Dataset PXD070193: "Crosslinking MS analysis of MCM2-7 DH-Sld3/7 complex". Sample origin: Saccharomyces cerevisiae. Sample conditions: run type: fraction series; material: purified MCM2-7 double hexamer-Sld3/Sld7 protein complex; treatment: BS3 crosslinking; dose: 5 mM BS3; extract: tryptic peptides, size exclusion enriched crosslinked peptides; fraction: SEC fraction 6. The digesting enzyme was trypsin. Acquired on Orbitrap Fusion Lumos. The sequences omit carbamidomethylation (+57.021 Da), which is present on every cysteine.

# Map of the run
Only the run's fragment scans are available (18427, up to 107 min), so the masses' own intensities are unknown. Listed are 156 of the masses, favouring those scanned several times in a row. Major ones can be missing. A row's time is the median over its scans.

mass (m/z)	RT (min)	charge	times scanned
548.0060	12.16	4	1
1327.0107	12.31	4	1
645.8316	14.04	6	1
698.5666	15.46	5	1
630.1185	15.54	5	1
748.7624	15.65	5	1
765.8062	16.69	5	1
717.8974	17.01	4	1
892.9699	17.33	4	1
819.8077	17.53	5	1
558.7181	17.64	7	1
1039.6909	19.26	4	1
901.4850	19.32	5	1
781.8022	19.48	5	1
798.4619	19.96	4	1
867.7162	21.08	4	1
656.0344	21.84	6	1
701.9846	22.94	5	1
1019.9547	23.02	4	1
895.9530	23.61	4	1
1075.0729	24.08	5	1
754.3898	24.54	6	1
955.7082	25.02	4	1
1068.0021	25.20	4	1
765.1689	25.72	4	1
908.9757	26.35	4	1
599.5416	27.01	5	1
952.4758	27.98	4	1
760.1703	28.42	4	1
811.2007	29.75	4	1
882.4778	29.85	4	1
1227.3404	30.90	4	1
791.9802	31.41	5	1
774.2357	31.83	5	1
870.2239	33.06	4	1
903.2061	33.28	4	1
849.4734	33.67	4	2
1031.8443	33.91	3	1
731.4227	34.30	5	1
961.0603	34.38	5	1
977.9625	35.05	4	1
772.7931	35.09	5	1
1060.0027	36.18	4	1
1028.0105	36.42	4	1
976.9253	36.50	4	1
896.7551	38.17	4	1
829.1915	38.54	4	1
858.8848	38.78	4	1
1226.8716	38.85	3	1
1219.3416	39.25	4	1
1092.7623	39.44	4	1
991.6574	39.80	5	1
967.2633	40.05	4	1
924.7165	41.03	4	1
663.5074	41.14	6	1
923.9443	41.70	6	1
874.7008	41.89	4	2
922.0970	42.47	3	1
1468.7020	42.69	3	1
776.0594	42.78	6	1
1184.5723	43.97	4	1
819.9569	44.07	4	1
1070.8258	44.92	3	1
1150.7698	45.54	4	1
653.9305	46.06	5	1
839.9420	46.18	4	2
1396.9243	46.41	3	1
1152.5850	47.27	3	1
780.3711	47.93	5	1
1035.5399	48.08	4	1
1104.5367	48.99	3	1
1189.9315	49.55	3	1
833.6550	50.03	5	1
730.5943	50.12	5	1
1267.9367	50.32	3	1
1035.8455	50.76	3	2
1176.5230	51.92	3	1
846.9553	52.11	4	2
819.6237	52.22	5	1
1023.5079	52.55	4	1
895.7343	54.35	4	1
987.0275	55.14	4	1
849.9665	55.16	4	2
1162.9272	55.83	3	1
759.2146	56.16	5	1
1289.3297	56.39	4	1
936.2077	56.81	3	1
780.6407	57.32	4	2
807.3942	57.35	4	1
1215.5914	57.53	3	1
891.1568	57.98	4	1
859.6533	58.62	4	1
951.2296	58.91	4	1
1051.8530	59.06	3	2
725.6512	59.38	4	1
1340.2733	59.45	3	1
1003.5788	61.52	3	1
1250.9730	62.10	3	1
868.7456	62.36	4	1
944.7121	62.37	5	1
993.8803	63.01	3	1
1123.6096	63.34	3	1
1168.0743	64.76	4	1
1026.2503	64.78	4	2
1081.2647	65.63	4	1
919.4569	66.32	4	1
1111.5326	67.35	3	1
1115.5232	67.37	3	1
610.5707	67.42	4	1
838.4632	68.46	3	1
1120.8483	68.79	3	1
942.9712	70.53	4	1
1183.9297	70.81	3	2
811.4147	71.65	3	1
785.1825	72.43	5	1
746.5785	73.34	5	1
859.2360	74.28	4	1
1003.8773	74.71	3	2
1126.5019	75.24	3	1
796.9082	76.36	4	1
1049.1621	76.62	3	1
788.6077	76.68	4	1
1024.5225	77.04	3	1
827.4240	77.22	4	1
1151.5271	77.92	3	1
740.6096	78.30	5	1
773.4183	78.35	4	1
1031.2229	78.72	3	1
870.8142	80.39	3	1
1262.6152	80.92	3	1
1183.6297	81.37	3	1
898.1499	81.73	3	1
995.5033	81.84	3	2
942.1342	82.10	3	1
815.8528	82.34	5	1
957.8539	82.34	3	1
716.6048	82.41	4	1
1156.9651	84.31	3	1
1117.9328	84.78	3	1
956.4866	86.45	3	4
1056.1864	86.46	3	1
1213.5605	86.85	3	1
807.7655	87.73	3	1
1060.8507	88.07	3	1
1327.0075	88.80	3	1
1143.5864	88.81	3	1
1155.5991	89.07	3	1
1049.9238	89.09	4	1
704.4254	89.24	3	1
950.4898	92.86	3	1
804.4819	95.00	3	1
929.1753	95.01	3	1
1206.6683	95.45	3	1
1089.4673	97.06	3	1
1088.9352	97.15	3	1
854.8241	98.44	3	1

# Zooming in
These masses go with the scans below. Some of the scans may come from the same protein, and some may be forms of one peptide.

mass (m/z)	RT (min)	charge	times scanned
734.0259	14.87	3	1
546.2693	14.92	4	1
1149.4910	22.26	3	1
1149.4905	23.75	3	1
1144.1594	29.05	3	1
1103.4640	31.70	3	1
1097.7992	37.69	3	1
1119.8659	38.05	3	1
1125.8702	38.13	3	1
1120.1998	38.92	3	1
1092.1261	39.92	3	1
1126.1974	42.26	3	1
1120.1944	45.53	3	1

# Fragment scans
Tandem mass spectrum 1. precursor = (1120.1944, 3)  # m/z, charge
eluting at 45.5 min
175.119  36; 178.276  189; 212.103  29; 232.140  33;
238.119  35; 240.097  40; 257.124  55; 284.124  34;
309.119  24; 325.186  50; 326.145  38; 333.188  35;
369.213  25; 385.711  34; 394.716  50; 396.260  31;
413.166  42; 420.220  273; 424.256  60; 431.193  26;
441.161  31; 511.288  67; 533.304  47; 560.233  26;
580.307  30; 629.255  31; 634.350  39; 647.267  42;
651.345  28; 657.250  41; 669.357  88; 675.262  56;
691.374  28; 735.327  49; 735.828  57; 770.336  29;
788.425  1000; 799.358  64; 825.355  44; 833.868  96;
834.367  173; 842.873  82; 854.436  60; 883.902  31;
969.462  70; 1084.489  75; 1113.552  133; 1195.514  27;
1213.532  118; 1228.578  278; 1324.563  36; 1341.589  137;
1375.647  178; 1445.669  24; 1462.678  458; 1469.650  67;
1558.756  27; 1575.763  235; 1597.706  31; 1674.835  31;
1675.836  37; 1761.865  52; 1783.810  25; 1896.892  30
Assignment: LPNVSSAGQDDEQQQSVISFDN[Ammonia-loss]VEPGTISTGR
P(correct): 70%
Could also be: none close
What each peak is: 175.119 -> y1, 212.103 -> internal PN, 232.140 -> y2, 257.124 -> internal QQ, 284.124 -> internal EPG, 325.186 -> b3, 333.188 -> y3, 369.213 -> internal PGTI, 385.711 -> y8-H2O(2+), 394.716 -> y8(2+), 396.260 -> a4, 420.220 -> y4, 424.256 -> b4, 441.161 -> internal DN[Ammonia-loss]VE, 511.288 -> b5, 533.304 -> y5, 580.307 -> b6-H2O, 634.350 -> y6, 651.345 -> b7-H2O, 669.357 -> b7, 691.374 -> y7, 788.425 -> y8, 854.436 -> b9, 969.462 -> b10, 1084.489 -> b11, 1113.552 -> y11, 1195.514 -> b12-H2O, 1213.532 -> b12, 1228.578 -> y12, 1324.563 -> b13-NH3, 1341.589 -> b13, 1375.647 -> y13, 1462.678 -> y14, 1469.650 -> b14, 1575.763 -> y15, 1597.706 -> b15, 1674.835 -> y16, 1675.836 -> y16+i, 1761.865 -> y17, 1783.810 -> b17, 1896.892 -> b18

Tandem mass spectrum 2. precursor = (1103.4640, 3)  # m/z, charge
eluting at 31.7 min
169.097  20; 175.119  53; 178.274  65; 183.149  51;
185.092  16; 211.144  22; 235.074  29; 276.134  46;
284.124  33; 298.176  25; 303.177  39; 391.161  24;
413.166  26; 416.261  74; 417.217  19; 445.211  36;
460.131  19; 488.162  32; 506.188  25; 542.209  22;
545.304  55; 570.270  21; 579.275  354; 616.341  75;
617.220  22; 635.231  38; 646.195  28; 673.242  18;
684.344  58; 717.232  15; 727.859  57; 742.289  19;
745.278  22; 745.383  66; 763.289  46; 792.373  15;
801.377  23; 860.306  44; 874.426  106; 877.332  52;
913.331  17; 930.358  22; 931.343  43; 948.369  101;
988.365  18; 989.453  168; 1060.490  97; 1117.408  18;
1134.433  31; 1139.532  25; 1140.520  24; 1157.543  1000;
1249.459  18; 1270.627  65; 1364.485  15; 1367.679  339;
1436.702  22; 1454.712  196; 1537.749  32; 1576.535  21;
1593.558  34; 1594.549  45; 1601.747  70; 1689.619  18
Assignment: FQDDEQNAGEDDNDIM[Oxidation]SPLPADEEAELQR as its M+1 isotope
P(correct): 80%
Could also be: FQDDEQNAGEDDN[Deamidated]DIM[Oxidation]SPLPADEEAELQR (10%)
The extra dalton could be deamidation or an isotope peak.
What each peak is (top candidate): 169.097 -> internal PA, 175.119 -> y1, 183.149 -> internal PL-CO, 185.092 -> internal SP, 211.144 -> internal PL, 235.074 -> internal M[Oxidation]S, 276.134 -> b2, 284.124 -> internal PAD, 298.176 -> internal SPL, 303.177 -> y2, 391.161 -> b3, 413.166 -> internal PADE, 416.261 -> y3, 445.211 -> internal IM[Oxidation]SP, 460.131 -> internal DDND, 488.162 -> internal QDDE, 506.188 -> b4, 542.209 -> internal PADEE, 545.304 -> y4, 570.270 -> y10-H2O(2+), 579.275 -> y10(2+), 616.341 -> y5, 617.220 -> b5-H2O, 635.231 -> b5, 684.344 -> y12(2+), 727.859 -> y13(2+), 745.278 -> b6-H2O, 745.383 -> y6, 763.289 -> b6, 792.373 -> y14-H2O(2+), 801.377 -> y14(2+), 860.306 -> b7-NH3, 874.426 -> y7, 877.332 -> b7, 930.358 -> b8-H2O, 931.343 -> b8-NH3, 948.369 -> b8, 988.365 -> b9-NH3, 989.453 -> y8, 1060.490 -> y9, 1117.408 -> b10-NH3, 1134.433 -> b10, 1139.532 -> y10-H2O, 1140.520 -> y10-NH3, 1157.543 -> y10, 1249.459 -> b11, 1270.627 -> y11, 1364.485 -> b12, 1367.679 -> y12, 1436.702 -> y13-H2O, 1454.712 -> y13, 1537.749 -> y14-CH4SO, 1576.535 -> b14-NH3, 1593.558 -> b14, 1594.549 -> b14+i, 1601.747 -> y14, 1689.619 -> b15-NH3

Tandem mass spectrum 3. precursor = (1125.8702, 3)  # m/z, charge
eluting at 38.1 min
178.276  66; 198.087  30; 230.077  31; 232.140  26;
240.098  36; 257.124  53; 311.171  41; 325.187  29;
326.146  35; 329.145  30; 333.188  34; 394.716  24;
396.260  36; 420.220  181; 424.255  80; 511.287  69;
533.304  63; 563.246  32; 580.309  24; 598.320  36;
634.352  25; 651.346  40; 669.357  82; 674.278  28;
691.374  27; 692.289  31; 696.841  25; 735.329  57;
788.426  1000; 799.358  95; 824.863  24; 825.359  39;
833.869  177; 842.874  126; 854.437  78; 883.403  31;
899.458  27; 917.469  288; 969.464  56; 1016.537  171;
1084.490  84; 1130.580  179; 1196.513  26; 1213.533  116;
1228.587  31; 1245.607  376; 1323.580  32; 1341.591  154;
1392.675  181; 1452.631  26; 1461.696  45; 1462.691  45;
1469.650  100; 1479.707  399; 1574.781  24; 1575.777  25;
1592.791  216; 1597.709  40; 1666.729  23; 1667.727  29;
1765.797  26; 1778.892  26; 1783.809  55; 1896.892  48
Assignment: LPNVSSAGQDDEQQQSVISFDNVEPGTISTGR
P(correct): 98%
Could also be: none close
What each peak is: 230.077 -> internal DN, 232.140 -> y2, 257.124 -> internal QQ, 311.171 -> internal PNV, 325.187 -> b3, 329.145 -> internal DNV, 333.188 -> y3, 394.716 -> y8(2+), 396.260 -> a4, 420.220 -> y4, 424.255 -> b4, 511.287 -> b5, 533.304 -> y5, 580.309 -> b6-H2O, 598.320 -> b6, 634.352 -> y6, 651.346 -> b7-H2O, 669.357 -> b7, 691.374 -> y7, 696.841 -> y13(2+), 788.426 -> y8, 854.437 -> b9, 899.458 -> y9-H2O, 917.469 -> y9, 969.464 -> b10, 1016.537 -> y10, 1084.490 -> b11, 1130.580 -> y11, 1196.513 -> b12-NH3, 1213.533 -> b12, 1228.587 -> y12-NH3, 1245.607 -> y12, 1323.580 -> b13-H2O, 1341.591 -> b13, 1392.675 -> y13, 1452.631 -> b14-NH3, 1461.696 -> y14-H2O, 1462.691 -> y14-NH3, 1469.650 -> b14, 1479.707 -> y14, 1574.781 -> y15-H2O, 1575.777 -> y15-NH3, 1592.791 -> y15, 1597.709 -> b15, 1666.729 -> b16-H2O, 1667.727 -> b16-NH3, 1765.797 -> b17-H2O, 1778.892 -> y17, 1783.809 -> b17, 1896.892 -> b18

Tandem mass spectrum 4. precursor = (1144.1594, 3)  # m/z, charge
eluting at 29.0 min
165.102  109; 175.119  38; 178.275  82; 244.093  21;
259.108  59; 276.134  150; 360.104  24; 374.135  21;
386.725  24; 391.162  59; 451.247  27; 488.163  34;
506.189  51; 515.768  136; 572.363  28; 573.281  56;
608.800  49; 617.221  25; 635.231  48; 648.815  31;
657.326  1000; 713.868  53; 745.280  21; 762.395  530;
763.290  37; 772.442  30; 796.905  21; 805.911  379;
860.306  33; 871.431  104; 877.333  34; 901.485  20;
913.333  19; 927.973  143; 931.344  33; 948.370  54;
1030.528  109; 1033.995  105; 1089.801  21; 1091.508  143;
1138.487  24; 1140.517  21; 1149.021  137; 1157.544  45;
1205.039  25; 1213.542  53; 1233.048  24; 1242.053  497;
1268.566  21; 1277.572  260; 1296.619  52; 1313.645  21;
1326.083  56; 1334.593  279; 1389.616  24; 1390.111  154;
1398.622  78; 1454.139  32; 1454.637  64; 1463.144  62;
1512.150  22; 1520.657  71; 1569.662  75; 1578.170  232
Assignment: FQDDEQNAGEDDN[Ammonia-loss]DIMSPLPADEEAELQRR
P(correct): 75%
Could also be: none close
What each peak is: 175.119 -> y1, 244.093 -> internal QD, 259.108 -> b2-NH3, 276.134 -> b2, 360.104 -> internal DDE, 374.135 -> b3-NH3, 386.725 -> y6(2+), 391.162 -> b3, 451.247 -> y7(2+), 488.163 -> internal QDDE, 506.189 -> b4, 515.768 -> y8(2+), 572.363 -> y4, 573.281 -> y9(2+), 608.800 -> y10(2+), 617.221 -> b5-H2O, 635.231 -> b5, 648.815 -> y11-NH3(2+), 657.326 -> y11(2+), 713.868 -> y12(2+), 745.280 -> b6-H2O, 762.395 -> y13(2+), 763.290 -> b6, 772.442 -> y6, 796.905 -> y14-H2O(2+), 805.911 -> y14(2+), 860.306 -> b7-NH3, 871.431 -> y15(2+), 877.333 -> b7, 901.485 -> y7, 927.973 -> y16(2+), 931.344 -> b8-NH3, 948.370 -> b8, 1030.528 -> y8, 1033.995 -> y18(2+), 1091.508 -> y19(2+), 1138.487 -> precursor-NH3(3+), 1140.517 -> y20-NH3(2+), 1149.021 -> y20(2+), 1205.039 -> y21-NH3(2+), 1213.542 -> y21(2+), 1233.048 -> y22-H2O(2+), 1242.053 -> y22(2+), 1268.566 -> y23-H2O(2+), 1277.572 -> y23(2+), 1296.619 -> y11-NH3, 1313.645 -> y11, 1326.083 -> y24-NH3(2+), 1334.593 -> y24(2+), 1389.616 -> y25-H2O(2+), 1390.111 -> y25-NH3(2+), 1398.622 -> y25(2+), 1454.139 -> y26-H2O(2+), 1454.637 -> y26-NH3(2+), 1463.144 -> y26(2+), 1512.150 -> y27-NH3(2+), 1520.657 -> y27(2+), 1569.662 -> y28-NH3(2+), 1578.170 -> y28(2+)

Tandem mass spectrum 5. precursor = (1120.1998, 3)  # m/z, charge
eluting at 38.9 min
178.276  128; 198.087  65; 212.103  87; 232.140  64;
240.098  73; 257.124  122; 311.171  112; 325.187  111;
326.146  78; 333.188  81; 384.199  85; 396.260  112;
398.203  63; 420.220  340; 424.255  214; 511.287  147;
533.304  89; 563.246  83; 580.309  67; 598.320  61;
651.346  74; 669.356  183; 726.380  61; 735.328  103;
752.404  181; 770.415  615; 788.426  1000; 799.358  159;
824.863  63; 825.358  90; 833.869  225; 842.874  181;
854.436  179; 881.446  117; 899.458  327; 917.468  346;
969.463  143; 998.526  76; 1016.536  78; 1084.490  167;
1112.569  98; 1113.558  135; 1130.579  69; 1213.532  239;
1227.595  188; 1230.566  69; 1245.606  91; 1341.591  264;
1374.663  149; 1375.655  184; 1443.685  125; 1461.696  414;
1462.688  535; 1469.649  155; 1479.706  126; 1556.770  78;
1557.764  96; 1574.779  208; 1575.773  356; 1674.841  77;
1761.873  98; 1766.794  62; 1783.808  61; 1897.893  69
Assignment: no reliable match

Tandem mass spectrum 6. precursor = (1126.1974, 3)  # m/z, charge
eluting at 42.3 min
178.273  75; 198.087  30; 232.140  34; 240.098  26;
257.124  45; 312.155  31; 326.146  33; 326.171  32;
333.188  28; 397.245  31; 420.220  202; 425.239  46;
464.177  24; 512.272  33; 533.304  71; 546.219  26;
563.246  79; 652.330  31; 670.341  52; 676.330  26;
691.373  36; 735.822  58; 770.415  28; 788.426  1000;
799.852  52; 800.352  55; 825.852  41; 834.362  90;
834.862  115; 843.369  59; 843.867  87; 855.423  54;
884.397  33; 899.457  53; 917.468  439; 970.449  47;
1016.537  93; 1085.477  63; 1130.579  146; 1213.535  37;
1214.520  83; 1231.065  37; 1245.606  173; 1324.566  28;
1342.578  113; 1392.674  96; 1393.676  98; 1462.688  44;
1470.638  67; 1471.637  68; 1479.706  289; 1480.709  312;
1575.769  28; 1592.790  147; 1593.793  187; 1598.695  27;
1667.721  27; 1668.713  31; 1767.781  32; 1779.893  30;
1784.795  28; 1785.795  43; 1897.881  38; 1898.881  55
Relative to scan 3, the neutral mass is about 0.98 Da heavier. Shared peaks include scan 3's y8, y9, y10, y11, y12, y13, y14 and y15. Shifted by that mass: scan 3's b3 to 326.171, b4 to 425.239, b5 to 512.272, b7 to 670.341, b9 to 855.423.
Assignment: LPN[Deamidated]VSSAGQDDEQQQSVISFDNVEPGTISTGR
P(correct): 95%
Could also be: none close
What each peak is: 232.140 -> y2, 257.124 -> internal QQ, 312.155 -> internal PN[Deamidated]V, 326.171 -> b3, 333.188 -> y3, 397.245 -> a4, 420.220 -> y4, 425.239 -> b4, 464.177 -> internal SFDN, 512.272 -> b5, 533.304 -> y5, 652.330 -> b7-H2O, 670.341 -> b7, 691.373 -> y7, 770.415 -> y8-H2O, 788.426 -> y8, 855.423 -> b9, 899.457 -> y9-H2O, 917.468 -> y9, 970.449 -> b10, 1016.537 -> y10, 1085.477 -> b11, 1130.579 -> y11, 1214.520 -> b12, 1245.606 -> y12, 1324.566 -> b13-H2O, 1342.578 -> b13, 1392.674 -> y13, 1393.676 -> y13+i, 1462.688 -> y14-NH3, 1470.638 -> b14, 1471.637 -> b14+i, 1479.706 -> y14, 1480.709 -> y14+i, 1575.769 -> y15-NH3, 1592.790 -> y15, 1593.793 -> y15+i, 1598.695 -> b15, 1667.721 -> b16-H2O, 1668.713 -> b16-NH3, 1767.781 -> b17-NH3, 1784.795 -> b17, 1785.795 -> b17+i, 1897.881 -> b18, 1898.881 -> b18+i

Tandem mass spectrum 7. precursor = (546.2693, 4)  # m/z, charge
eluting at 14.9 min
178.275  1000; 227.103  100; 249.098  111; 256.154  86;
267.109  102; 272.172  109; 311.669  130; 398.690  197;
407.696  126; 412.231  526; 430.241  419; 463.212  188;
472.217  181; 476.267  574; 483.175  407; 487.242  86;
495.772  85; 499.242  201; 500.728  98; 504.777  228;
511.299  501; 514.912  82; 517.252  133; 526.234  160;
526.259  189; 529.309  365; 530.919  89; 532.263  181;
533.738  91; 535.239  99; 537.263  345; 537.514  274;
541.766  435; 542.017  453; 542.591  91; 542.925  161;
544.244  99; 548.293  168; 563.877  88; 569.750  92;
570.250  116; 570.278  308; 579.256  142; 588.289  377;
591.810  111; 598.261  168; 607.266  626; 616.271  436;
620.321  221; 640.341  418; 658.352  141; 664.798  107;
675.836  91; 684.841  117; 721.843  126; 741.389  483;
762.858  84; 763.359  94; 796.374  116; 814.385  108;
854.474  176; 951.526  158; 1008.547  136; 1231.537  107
Assignment: unassigned

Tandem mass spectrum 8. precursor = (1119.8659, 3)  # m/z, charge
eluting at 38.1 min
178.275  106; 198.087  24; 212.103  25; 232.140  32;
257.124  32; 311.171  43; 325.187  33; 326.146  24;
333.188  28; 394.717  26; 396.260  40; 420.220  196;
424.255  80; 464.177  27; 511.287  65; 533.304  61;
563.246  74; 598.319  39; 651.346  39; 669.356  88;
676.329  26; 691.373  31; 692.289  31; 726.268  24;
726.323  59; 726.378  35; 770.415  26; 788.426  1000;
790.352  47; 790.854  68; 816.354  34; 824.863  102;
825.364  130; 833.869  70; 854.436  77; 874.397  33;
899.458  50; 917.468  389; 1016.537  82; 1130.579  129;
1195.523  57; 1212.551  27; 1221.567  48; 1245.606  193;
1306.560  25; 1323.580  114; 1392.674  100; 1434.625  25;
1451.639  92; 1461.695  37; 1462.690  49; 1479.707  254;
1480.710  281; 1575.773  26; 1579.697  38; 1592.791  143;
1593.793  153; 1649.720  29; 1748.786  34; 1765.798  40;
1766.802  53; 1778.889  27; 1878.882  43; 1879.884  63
Assignment: LPNVSSAGQD[Dehydrated]DEQQQSVISFDNVEPGTISTGR
P(correct): 35%
Could also be: LPNVSSAGQDD[Dehydrated]EQQQSVISFDNVEPGTISTGR (35%); LPNVSSAGQDDE[Dehydrated]QQQSVISFDNVEPGTISTGR (20%)
Localization is not certain.
What each peak is (top candidate): 212.103 -> internal PN, 232.140 -> y2, 257.124 -> internal QQ, 311.171 -> internal PNV, 325.187 -> b3, 333.188 -> y3, 394.717 -> y8(2+), 396.260 -> a4, 420.220 -> y4, 424.255 -> b4, 464.177 -> internal SFDN, 511.287 -> b5, 533.304 -> y5, 598.319 -> b6, 651.346 -> b7-H2O, 669.356 -> b7, 691.373 -> y7, 726.378 -> b8, 770.415 -> y8-H2O, 788.426 -> y8, 854.436 -> b9, 899.458 -> y9-H2O, 917.468 -> y9, 1016.537 -> y10, 1130.579 -> y11, 1195.523 -> b12, 1245.606 -> y12, 1306.560 -> b13-NH3, 1323.580 -> b13, 1392.674 -> y13, 1434.625 -> b14-NH3, 1451.639 -> b14, 1461.695 -> y14-H2O, 1462.690 -> y14-NH3, 1479.707 -> y14, 1480.710 -> y14+i, 1575.773 -> y15-NH3, 1579.697 -> b15, 1592.791 -> y15, 1593.793 -> y15+i, 1748.786 -> b17-NH3, 1765.798 -> b17, 1766.802 -> b17+i, 1778.889 -> y17, 1878.882 -> b18, 1879.884 -> b18+i

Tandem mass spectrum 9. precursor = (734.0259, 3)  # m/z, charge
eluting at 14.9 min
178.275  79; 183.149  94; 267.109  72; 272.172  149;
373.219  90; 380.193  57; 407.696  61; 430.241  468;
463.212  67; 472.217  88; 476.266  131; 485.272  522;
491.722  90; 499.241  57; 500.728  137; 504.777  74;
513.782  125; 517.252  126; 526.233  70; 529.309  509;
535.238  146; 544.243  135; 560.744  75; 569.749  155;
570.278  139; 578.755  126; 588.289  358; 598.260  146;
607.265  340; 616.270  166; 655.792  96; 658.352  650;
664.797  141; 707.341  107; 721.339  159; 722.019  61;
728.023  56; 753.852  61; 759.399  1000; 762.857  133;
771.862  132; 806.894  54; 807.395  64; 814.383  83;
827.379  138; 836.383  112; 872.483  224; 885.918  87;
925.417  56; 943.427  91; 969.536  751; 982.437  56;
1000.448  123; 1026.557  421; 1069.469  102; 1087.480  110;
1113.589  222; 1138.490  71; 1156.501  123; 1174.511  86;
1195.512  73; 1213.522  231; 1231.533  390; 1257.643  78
Assignment: EHLHAPEEGSSGPLTEVGTPR
P(correct): 98%
Could also be: none close
What each peak is: 267.109 -> b2, 272.172 -> y2, 373.219 -> y3, 380.193 -> b3, 407.696 -> b7(2+), 430.241 -> y4, 463.212 -> b8-H2O(2+), 472.217 -> b8(2+), 476.266 -> y9-H2O(2+), 485.272 -> y9(2+), 491.722 -> b9-H2O(2+), 499.241 -> b4-H2O, 500.728 -> b9(2+), 504.777 -> y10-H2O(2+), 513.782 -> y10(2+), 517.252 -> b4, 529.309 -> y5, 535.238 -> b10-H2O(2+), 544.243 -> b10(2+), 570.278 -> b5-H2O, 578.755 -> b11-H2O(2+), 588.289 -> b5, 607.265 -> b12-H2O(2+), 616.270 -> b12(2+), 655.792 -> b13-H2O(2+), 658.352 -> y6, 664.797 -> b13(2+), 721.339 -> b14(2+), 728.023 -> precursor-H2O(3+), 759.399 -> y7, 762.857 -> b15-H2O(2+), 771.862 -> b15(2+), 806.894 -> y16(2+), 807.395 -> y16(2+)+i, 814.383 -> b7, 827.379 -> b16-H2O(2+), 836.383 -> b16(2+), 872.483 -> y8, 885.918 -> b17(2+), 925.417 -> b8-H2O, 943.427 -> b8, 969.536 -> y9, 982.437 -> b9-H2O, 1000.448 -> b9, 1026.557 -> y10, 1069.469 -> b10-H2O, 1087.480 -> b10, 1113.589 -> y11, 1156.501 -> b11-H2O, 1174.511 -> b11, 1213.522 -> b12-H2O, 1231.533 -> b12, 1257.643 -> y13

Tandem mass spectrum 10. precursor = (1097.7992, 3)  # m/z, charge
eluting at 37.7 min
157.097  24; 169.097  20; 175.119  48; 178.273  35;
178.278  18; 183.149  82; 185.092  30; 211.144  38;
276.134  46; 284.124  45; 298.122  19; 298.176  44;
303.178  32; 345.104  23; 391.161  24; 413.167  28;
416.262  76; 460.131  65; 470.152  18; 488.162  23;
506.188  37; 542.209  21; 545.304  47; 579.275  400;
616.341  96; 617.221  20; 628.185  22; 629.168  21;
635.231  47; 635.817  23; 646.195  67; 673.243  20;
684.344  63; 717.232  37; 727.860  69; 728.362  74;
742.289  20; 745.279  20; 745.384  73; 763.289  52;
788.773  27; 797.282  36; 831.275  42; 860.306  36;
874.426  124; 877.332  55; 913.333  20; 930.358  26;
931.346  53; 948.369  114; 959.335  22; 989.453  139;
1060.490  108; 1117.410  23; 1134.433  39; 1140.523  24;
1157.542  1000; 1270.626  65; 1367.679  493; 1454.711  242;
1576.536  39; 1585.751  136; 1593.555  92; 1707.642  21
Assignment: FQDDEQNAGEDDNDIMSPLPADEEAELQR
P(correct): 99%
Could also be: none close
What each peak is: 157.097 -> internal SP-CO, 169.097 -> internal PA, 175.119 -> y1, 183.149 -> internal PL-CO, 185.092 -> internal SP, 211.144 -> internal PL, 276.134 -> b2, 284.124 -> internal PAD, 298.176 -> internal SPL, 303.178 -> y2, 345.104 -> internal DDN, 391.161 -> b3, 413.167 -> internal PADE, 416.262 -> y3, 460.131 -> internal DDND, 488.162 -> internal QDDE, 506.188 -> b4, 542.209 -> internal PADEE, 545.304 -> y4, 579.275 -> y10(2+), 616.341 -> y5, 617.221 -> b5-H2O, 635.231 -> b5, 635.817 -> y11(2+), 684.344 -> y12(2+), 727.860 -> y13(2+), 728.362 -> y6-NH3, 745.279 -> b6-H2O, 745.384 -> y6, 763.289 -> b6, 860.306 -> b7-NH3, 874.426 -> y7, 877.332 -> b7, 930.358 -> b8-H2O, 931.346 -> b8-NH3, 948.369 -> b8, 989.453 -> y8, 1060.490 -> y9, 1117.410 -> b10-NH3, 1134.433 -> b10, 1140.523 -> y10-NH3, 1157.542 -> y10, 1270.626 -> y11, 1367.679 -> y12, 1454.711 -> y13, 1576.536 -> b14-NH3, 1585.751 -> y14, 1593.555 -> b14

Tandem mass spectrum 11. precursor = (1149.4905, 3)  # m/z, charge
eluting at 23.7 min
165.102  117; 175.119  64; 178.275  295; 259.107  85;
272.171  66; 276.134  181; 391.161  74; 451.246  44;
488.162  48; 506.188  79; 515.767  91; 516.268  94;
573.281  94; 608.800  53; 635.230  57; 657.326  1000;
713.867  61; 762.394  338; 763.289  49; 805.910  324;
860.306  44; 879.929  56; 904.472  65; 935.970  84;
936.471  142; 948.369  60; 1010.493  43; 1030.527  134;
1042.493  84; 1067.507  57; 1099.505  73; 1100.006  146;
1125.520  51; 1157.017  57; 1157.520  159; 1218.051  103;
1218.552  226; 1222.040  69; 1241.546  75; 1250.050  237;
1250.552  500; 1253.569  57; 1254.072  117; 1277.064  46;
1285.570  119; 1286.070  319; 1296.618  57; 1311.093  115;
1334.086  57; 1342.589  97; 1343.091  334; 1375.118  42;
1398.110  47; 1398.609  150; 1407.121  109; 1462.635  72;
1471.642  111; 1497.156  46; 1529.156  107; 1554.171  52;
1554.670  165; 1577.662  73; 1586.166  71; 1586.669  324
Against scan 10, the neutral mass is about 155.07 Da heavier. Shared peaks include scan 10's b2, b3, b4, b5, b6, b8 and y1.
Assignment: FQDDEQNAGEDDN[Ammonia-loss]DIM[Oxidation]SPLPADEEAELQRR
P(correct): 70%
Could also be: none close
What each peak is: 175.119 -> y1, 259.107 -> b2-NH3, 276.134 -> b2, 391.161 -> b3, 451.246 -> y7(2+), 488.162 -> internal QDDE, 506.188 -> b4, 515.767 -> y8(2+), 516.268 -> y8(2+)+i, 573.281 -> y9(2+), 608.800 -> y10(2+), 635.230 -> b5, 657.326 -> y11(2+), 713.867 -> y12(2+), 762.394 -> y13(2+), 763.289 -> b6, 805.910 -> y14(2+), 860.306 -> b7-NH3, 935.970 -> y16(2+), 936.471 -> y16(2+)+i, 948.369 -> b8, 1030.527 -> y8, 1067.507 -> y19-CH4SO(2+), 1099.505 -> y19(2+), 1100.006 -> y19(2+)+i, 1157.017 -> y20(2+), 1218.051 -> y22-CH4SO(2+), 1218.552 -> y22-CH4SO(2+)+i, 1241.546 -> y22-NH3(2+), 1250.050 -> y22(2+), 1250.552 -> y22(2+)+i, 1253.569 -> y23-CH4SO(2+), 1254.072 -> y23-CH4SO(2+)+i, 1277.064 -> y23-NH3(2+), 1285.570 -> y23(2+), 1286.070 -> y23(2+)+i, 1296.618 -> y11-NH3, 1334.086 -> y24-NH3(2+), 1342.589 -> y24(2+), 1398.110 -> y25-NH3(2+), 1398.609 -> y25-NH3(2+)+i, 1462.635 -> y26-NH3(2+), 1554.171 -> y28-CH4SO(2+), 1554.670 -> y28-CH4SO(2+)+i, 1577.662 -> y28-NH3(2+), 1586.166 -> y28(2+)

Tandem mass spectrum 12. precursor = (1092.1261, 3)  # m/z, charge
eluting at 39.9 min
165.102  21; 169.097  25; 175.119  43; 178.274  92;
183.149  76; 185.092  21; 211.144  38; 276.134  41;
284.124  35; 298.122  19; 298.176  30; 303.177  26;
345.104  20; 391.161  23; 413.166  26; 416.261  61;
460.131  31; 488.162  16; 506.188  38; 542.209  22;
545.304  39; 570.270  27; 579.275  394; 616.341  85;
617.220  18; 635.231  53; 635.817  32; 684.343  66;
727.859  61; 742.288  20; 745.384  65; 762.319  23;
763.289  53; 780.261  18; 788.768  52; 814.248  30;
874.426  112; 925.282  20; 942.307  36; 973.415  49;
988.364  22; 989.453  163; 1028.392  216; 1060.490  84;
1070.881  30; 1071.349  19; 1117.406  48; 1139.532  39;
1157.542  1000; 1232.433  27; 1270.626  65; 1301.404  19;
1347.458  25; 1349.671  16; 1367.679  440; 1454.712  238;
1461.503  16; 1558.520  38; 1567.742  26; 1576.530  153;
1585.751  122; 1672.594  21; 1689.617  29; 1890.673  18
Compared with scan 10, the neutral mass is about 17.02 Da lighter. Shared peaks include that scan's y10(2+), y11, y11(2+), y12, y12(2+), y13, y13(2+) and y14. Shifted by that mass: that scan's b10 to 1117.406, b14 to 1576.530.
Assignment: FQDDEQN[Ammonia-loss]AGEDDNDIMSPLPADEEAELQR
P(correct): 70%
Could also be: none close
What each peak is: 169.097 -> internal PA, 175.119 -> y1, 183.149 -> internal PL-CO, 185.092 -> internal SP, 211.144 -> internal PL, 276.134 -> b2, 284.124 -> internal PAD, 298.176 -> internal SPL, 303.177 -> y2, 345.104 -> internal DDN, 391.161 -> b3, 413.166 -> internal PADE, 416.261 -> y3, 460.131 -> internal DDND, 488.162 -> internal QDDE, 506.188 -> b4, 542.209 -> internal PADEE, 545.304 -> y4, 570.270 -> y10-H2O(2+), 579.275 -> y10(2+), 616.341 -> y5, 617.220 -> b5-H2O, 635.231 -> b5, 635.817 -> y11(2+), 684.343 -> y12(2+), 727.859 -> y13(2+), 745.384 -> y6, 763.289 -> b6, 874.426 -> y7, 988.364 -> b9, 989.453 -> y8, 1060.490 -> y9, 1117.406 -> b10, 1139.532 -> y10-H2O, 1157.542 -> y10, 1232.433 -> b11, 1270.626 -> y11, 1347.458 -> b12, 1349.671 -> y12-H2O, 1367.679 -> y12, 1454.712 -> y13, 1461.503 -> b13, 1558.520 -> b14-H2O, 1567.742 -> y14-H2O, 1576.530 -> b14, 1585.751 -> y14, 1672.594 -> b15-NH3, 1689.617 -> b15, 1890.673 -> b17-NH3

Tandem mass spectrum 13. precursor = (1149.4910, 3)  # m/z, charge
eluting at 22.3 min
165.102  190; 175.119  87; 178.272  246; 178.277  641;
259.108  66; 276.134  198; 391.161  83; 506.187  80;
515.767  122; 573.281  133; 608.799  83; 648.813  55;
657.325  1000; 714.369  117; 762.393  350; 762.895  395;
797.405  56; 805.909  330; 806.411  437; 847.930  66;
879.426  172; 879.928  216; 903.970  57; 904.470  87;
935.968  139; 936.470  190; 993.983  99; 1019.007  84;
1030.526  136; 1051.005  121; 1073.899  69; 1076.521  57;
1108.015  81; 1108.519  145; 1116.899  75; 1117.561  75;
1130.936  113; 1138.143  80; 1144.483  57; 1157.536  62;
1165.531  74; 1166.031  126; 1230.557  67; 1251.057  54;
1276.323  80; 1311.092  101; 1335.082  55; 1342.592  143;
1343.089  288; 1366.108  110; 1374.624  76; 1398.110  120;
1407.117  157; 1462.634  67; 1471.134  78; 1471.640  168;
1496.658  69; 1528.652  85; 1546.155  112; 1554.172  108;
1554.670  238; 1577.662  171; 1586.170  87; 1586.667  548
Compared with scan 10, the neutral mass is about 155.08 Da heavier. Shared peaks include that scan's b2, b3, b4 and y1.
Assignment: FQDDEQN[Ammonia-loss]AGEDDNDIM[Oxidation]SPLPADEEAELQRR
P(correct): 70%
Could also be: none close
What each peak is: 175.119 -> y1, 259.108 -> b2-NH3, 276.134 -> b2, 391.161 -> b3, 506.187 -> b4, 515.767 -> y8(2+), 573.281 -> y9(2+), 608.799 -> y10(2+), 648.813 -> y11-NH3(2+), 657.325 -> y11(2+), 762.393 -> y13(2+), 762.895 -> y13(2+)+i, 805.909 -> y14(2+), 806.411 -> y14(2+)+i, 879.426 -> y15(2+), 879.928 -> y15(2+)+i, 903.970 -> y16-CH4SO(2+), 904.470 -> y16-CH4SO(2+)+i, 935.968 -> y16(2+), 936.470 -> y16(2+)+i, 1030.526 -> y8, 1108.015 -> y19(2+), 1108.519 -> y19(2+)+i, 1165.531 -> y20(2+), 1166.031 -> y20(2+)+i, 1342.592 -> y24(2+), 1343.089 -> y24(2+)+i, 1398.110 -> y25-NH3(2+), 1462.634 -> y26-NH3(2+), 1471.134 -> y26(2+), 1471.640 -> y26(2+)+i, 1496.658 -> y27-CH4SO(2+), 1528.652 -> y27(2+), 1554.172 -> y28-CH4SO(2+), 1554.670 -> y28-CH4SO(2+)+i, 1577.662 -> y28-NH3(2+), 1586.170 -> y28(2+)

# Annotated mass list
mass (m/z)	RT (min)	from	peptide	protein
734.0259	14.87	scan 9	EHLHAPEEGSSGPLTEVGTPR	MCM3
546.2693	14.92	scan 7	no label	-
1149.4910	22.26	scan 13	FQDDEQN[Ammonia-loss]AGEDDNDIM[Oxidation]SPLPADEEAELQRR (uncertain)	MCM3, if the peptide is right
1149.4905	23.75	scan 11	FQDDEQNAGEDDN[Ammonia-loss]DIM[Oxidation]SPLPADEEAELQRR (uncertain)	MCM3, if the peptide is right
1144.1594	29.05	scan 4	FQDDEQNAGEDDN[Ammonia-loss]DIMSPLPADEEAELQRR (uncertain)	MCM3, if the peptide is right
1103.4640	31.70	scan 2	FQDDEQNAGEDDNDIM[Oxidation]SPLPADEEAELQR as its M+1 isotope (uncertain)	MCM3
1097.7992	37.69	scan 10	FQDDEQNAGEDDNDIMSPLPADEEAELQR	MCM3
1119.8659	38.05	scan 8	LPNVSSAGQD[Dehydrated]DEQQQSVISFDNVEPGTISTGR (site uncertain)	MCM3
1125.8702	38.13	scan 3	LPNVSSAGQDDEQQQSVISFDNVEPGTISTGR	MCM3
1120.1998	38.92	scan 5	no label	-
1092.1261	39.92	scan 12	FQDDEQN[Ammonia-loss]AGEDDNDIMSPLPADEEAELQR (uncertain)	MCM3, if the peptide is right
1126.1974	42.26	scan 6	LPN[Deamidated]VSSAGQDDEQQQSVISFDNVEPGTISTGR	MCM3
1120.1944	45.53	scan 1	LPNVSSAGQDDEQQQSVISFDN[Ammonia-loss]VEPGTISTGR (uncertain)	MCM3, if the peptide is right

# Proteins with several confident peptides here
- Scans 2, 3, 6, 8, 9 and 10: 3 peptides of DNA replication licensing factor MCM3 (MCM3, P24279). These scans cover residues 808-836 and 850-902 of its 971 residues. Scans 1, 4, 11, 12 and 13 may belong here too.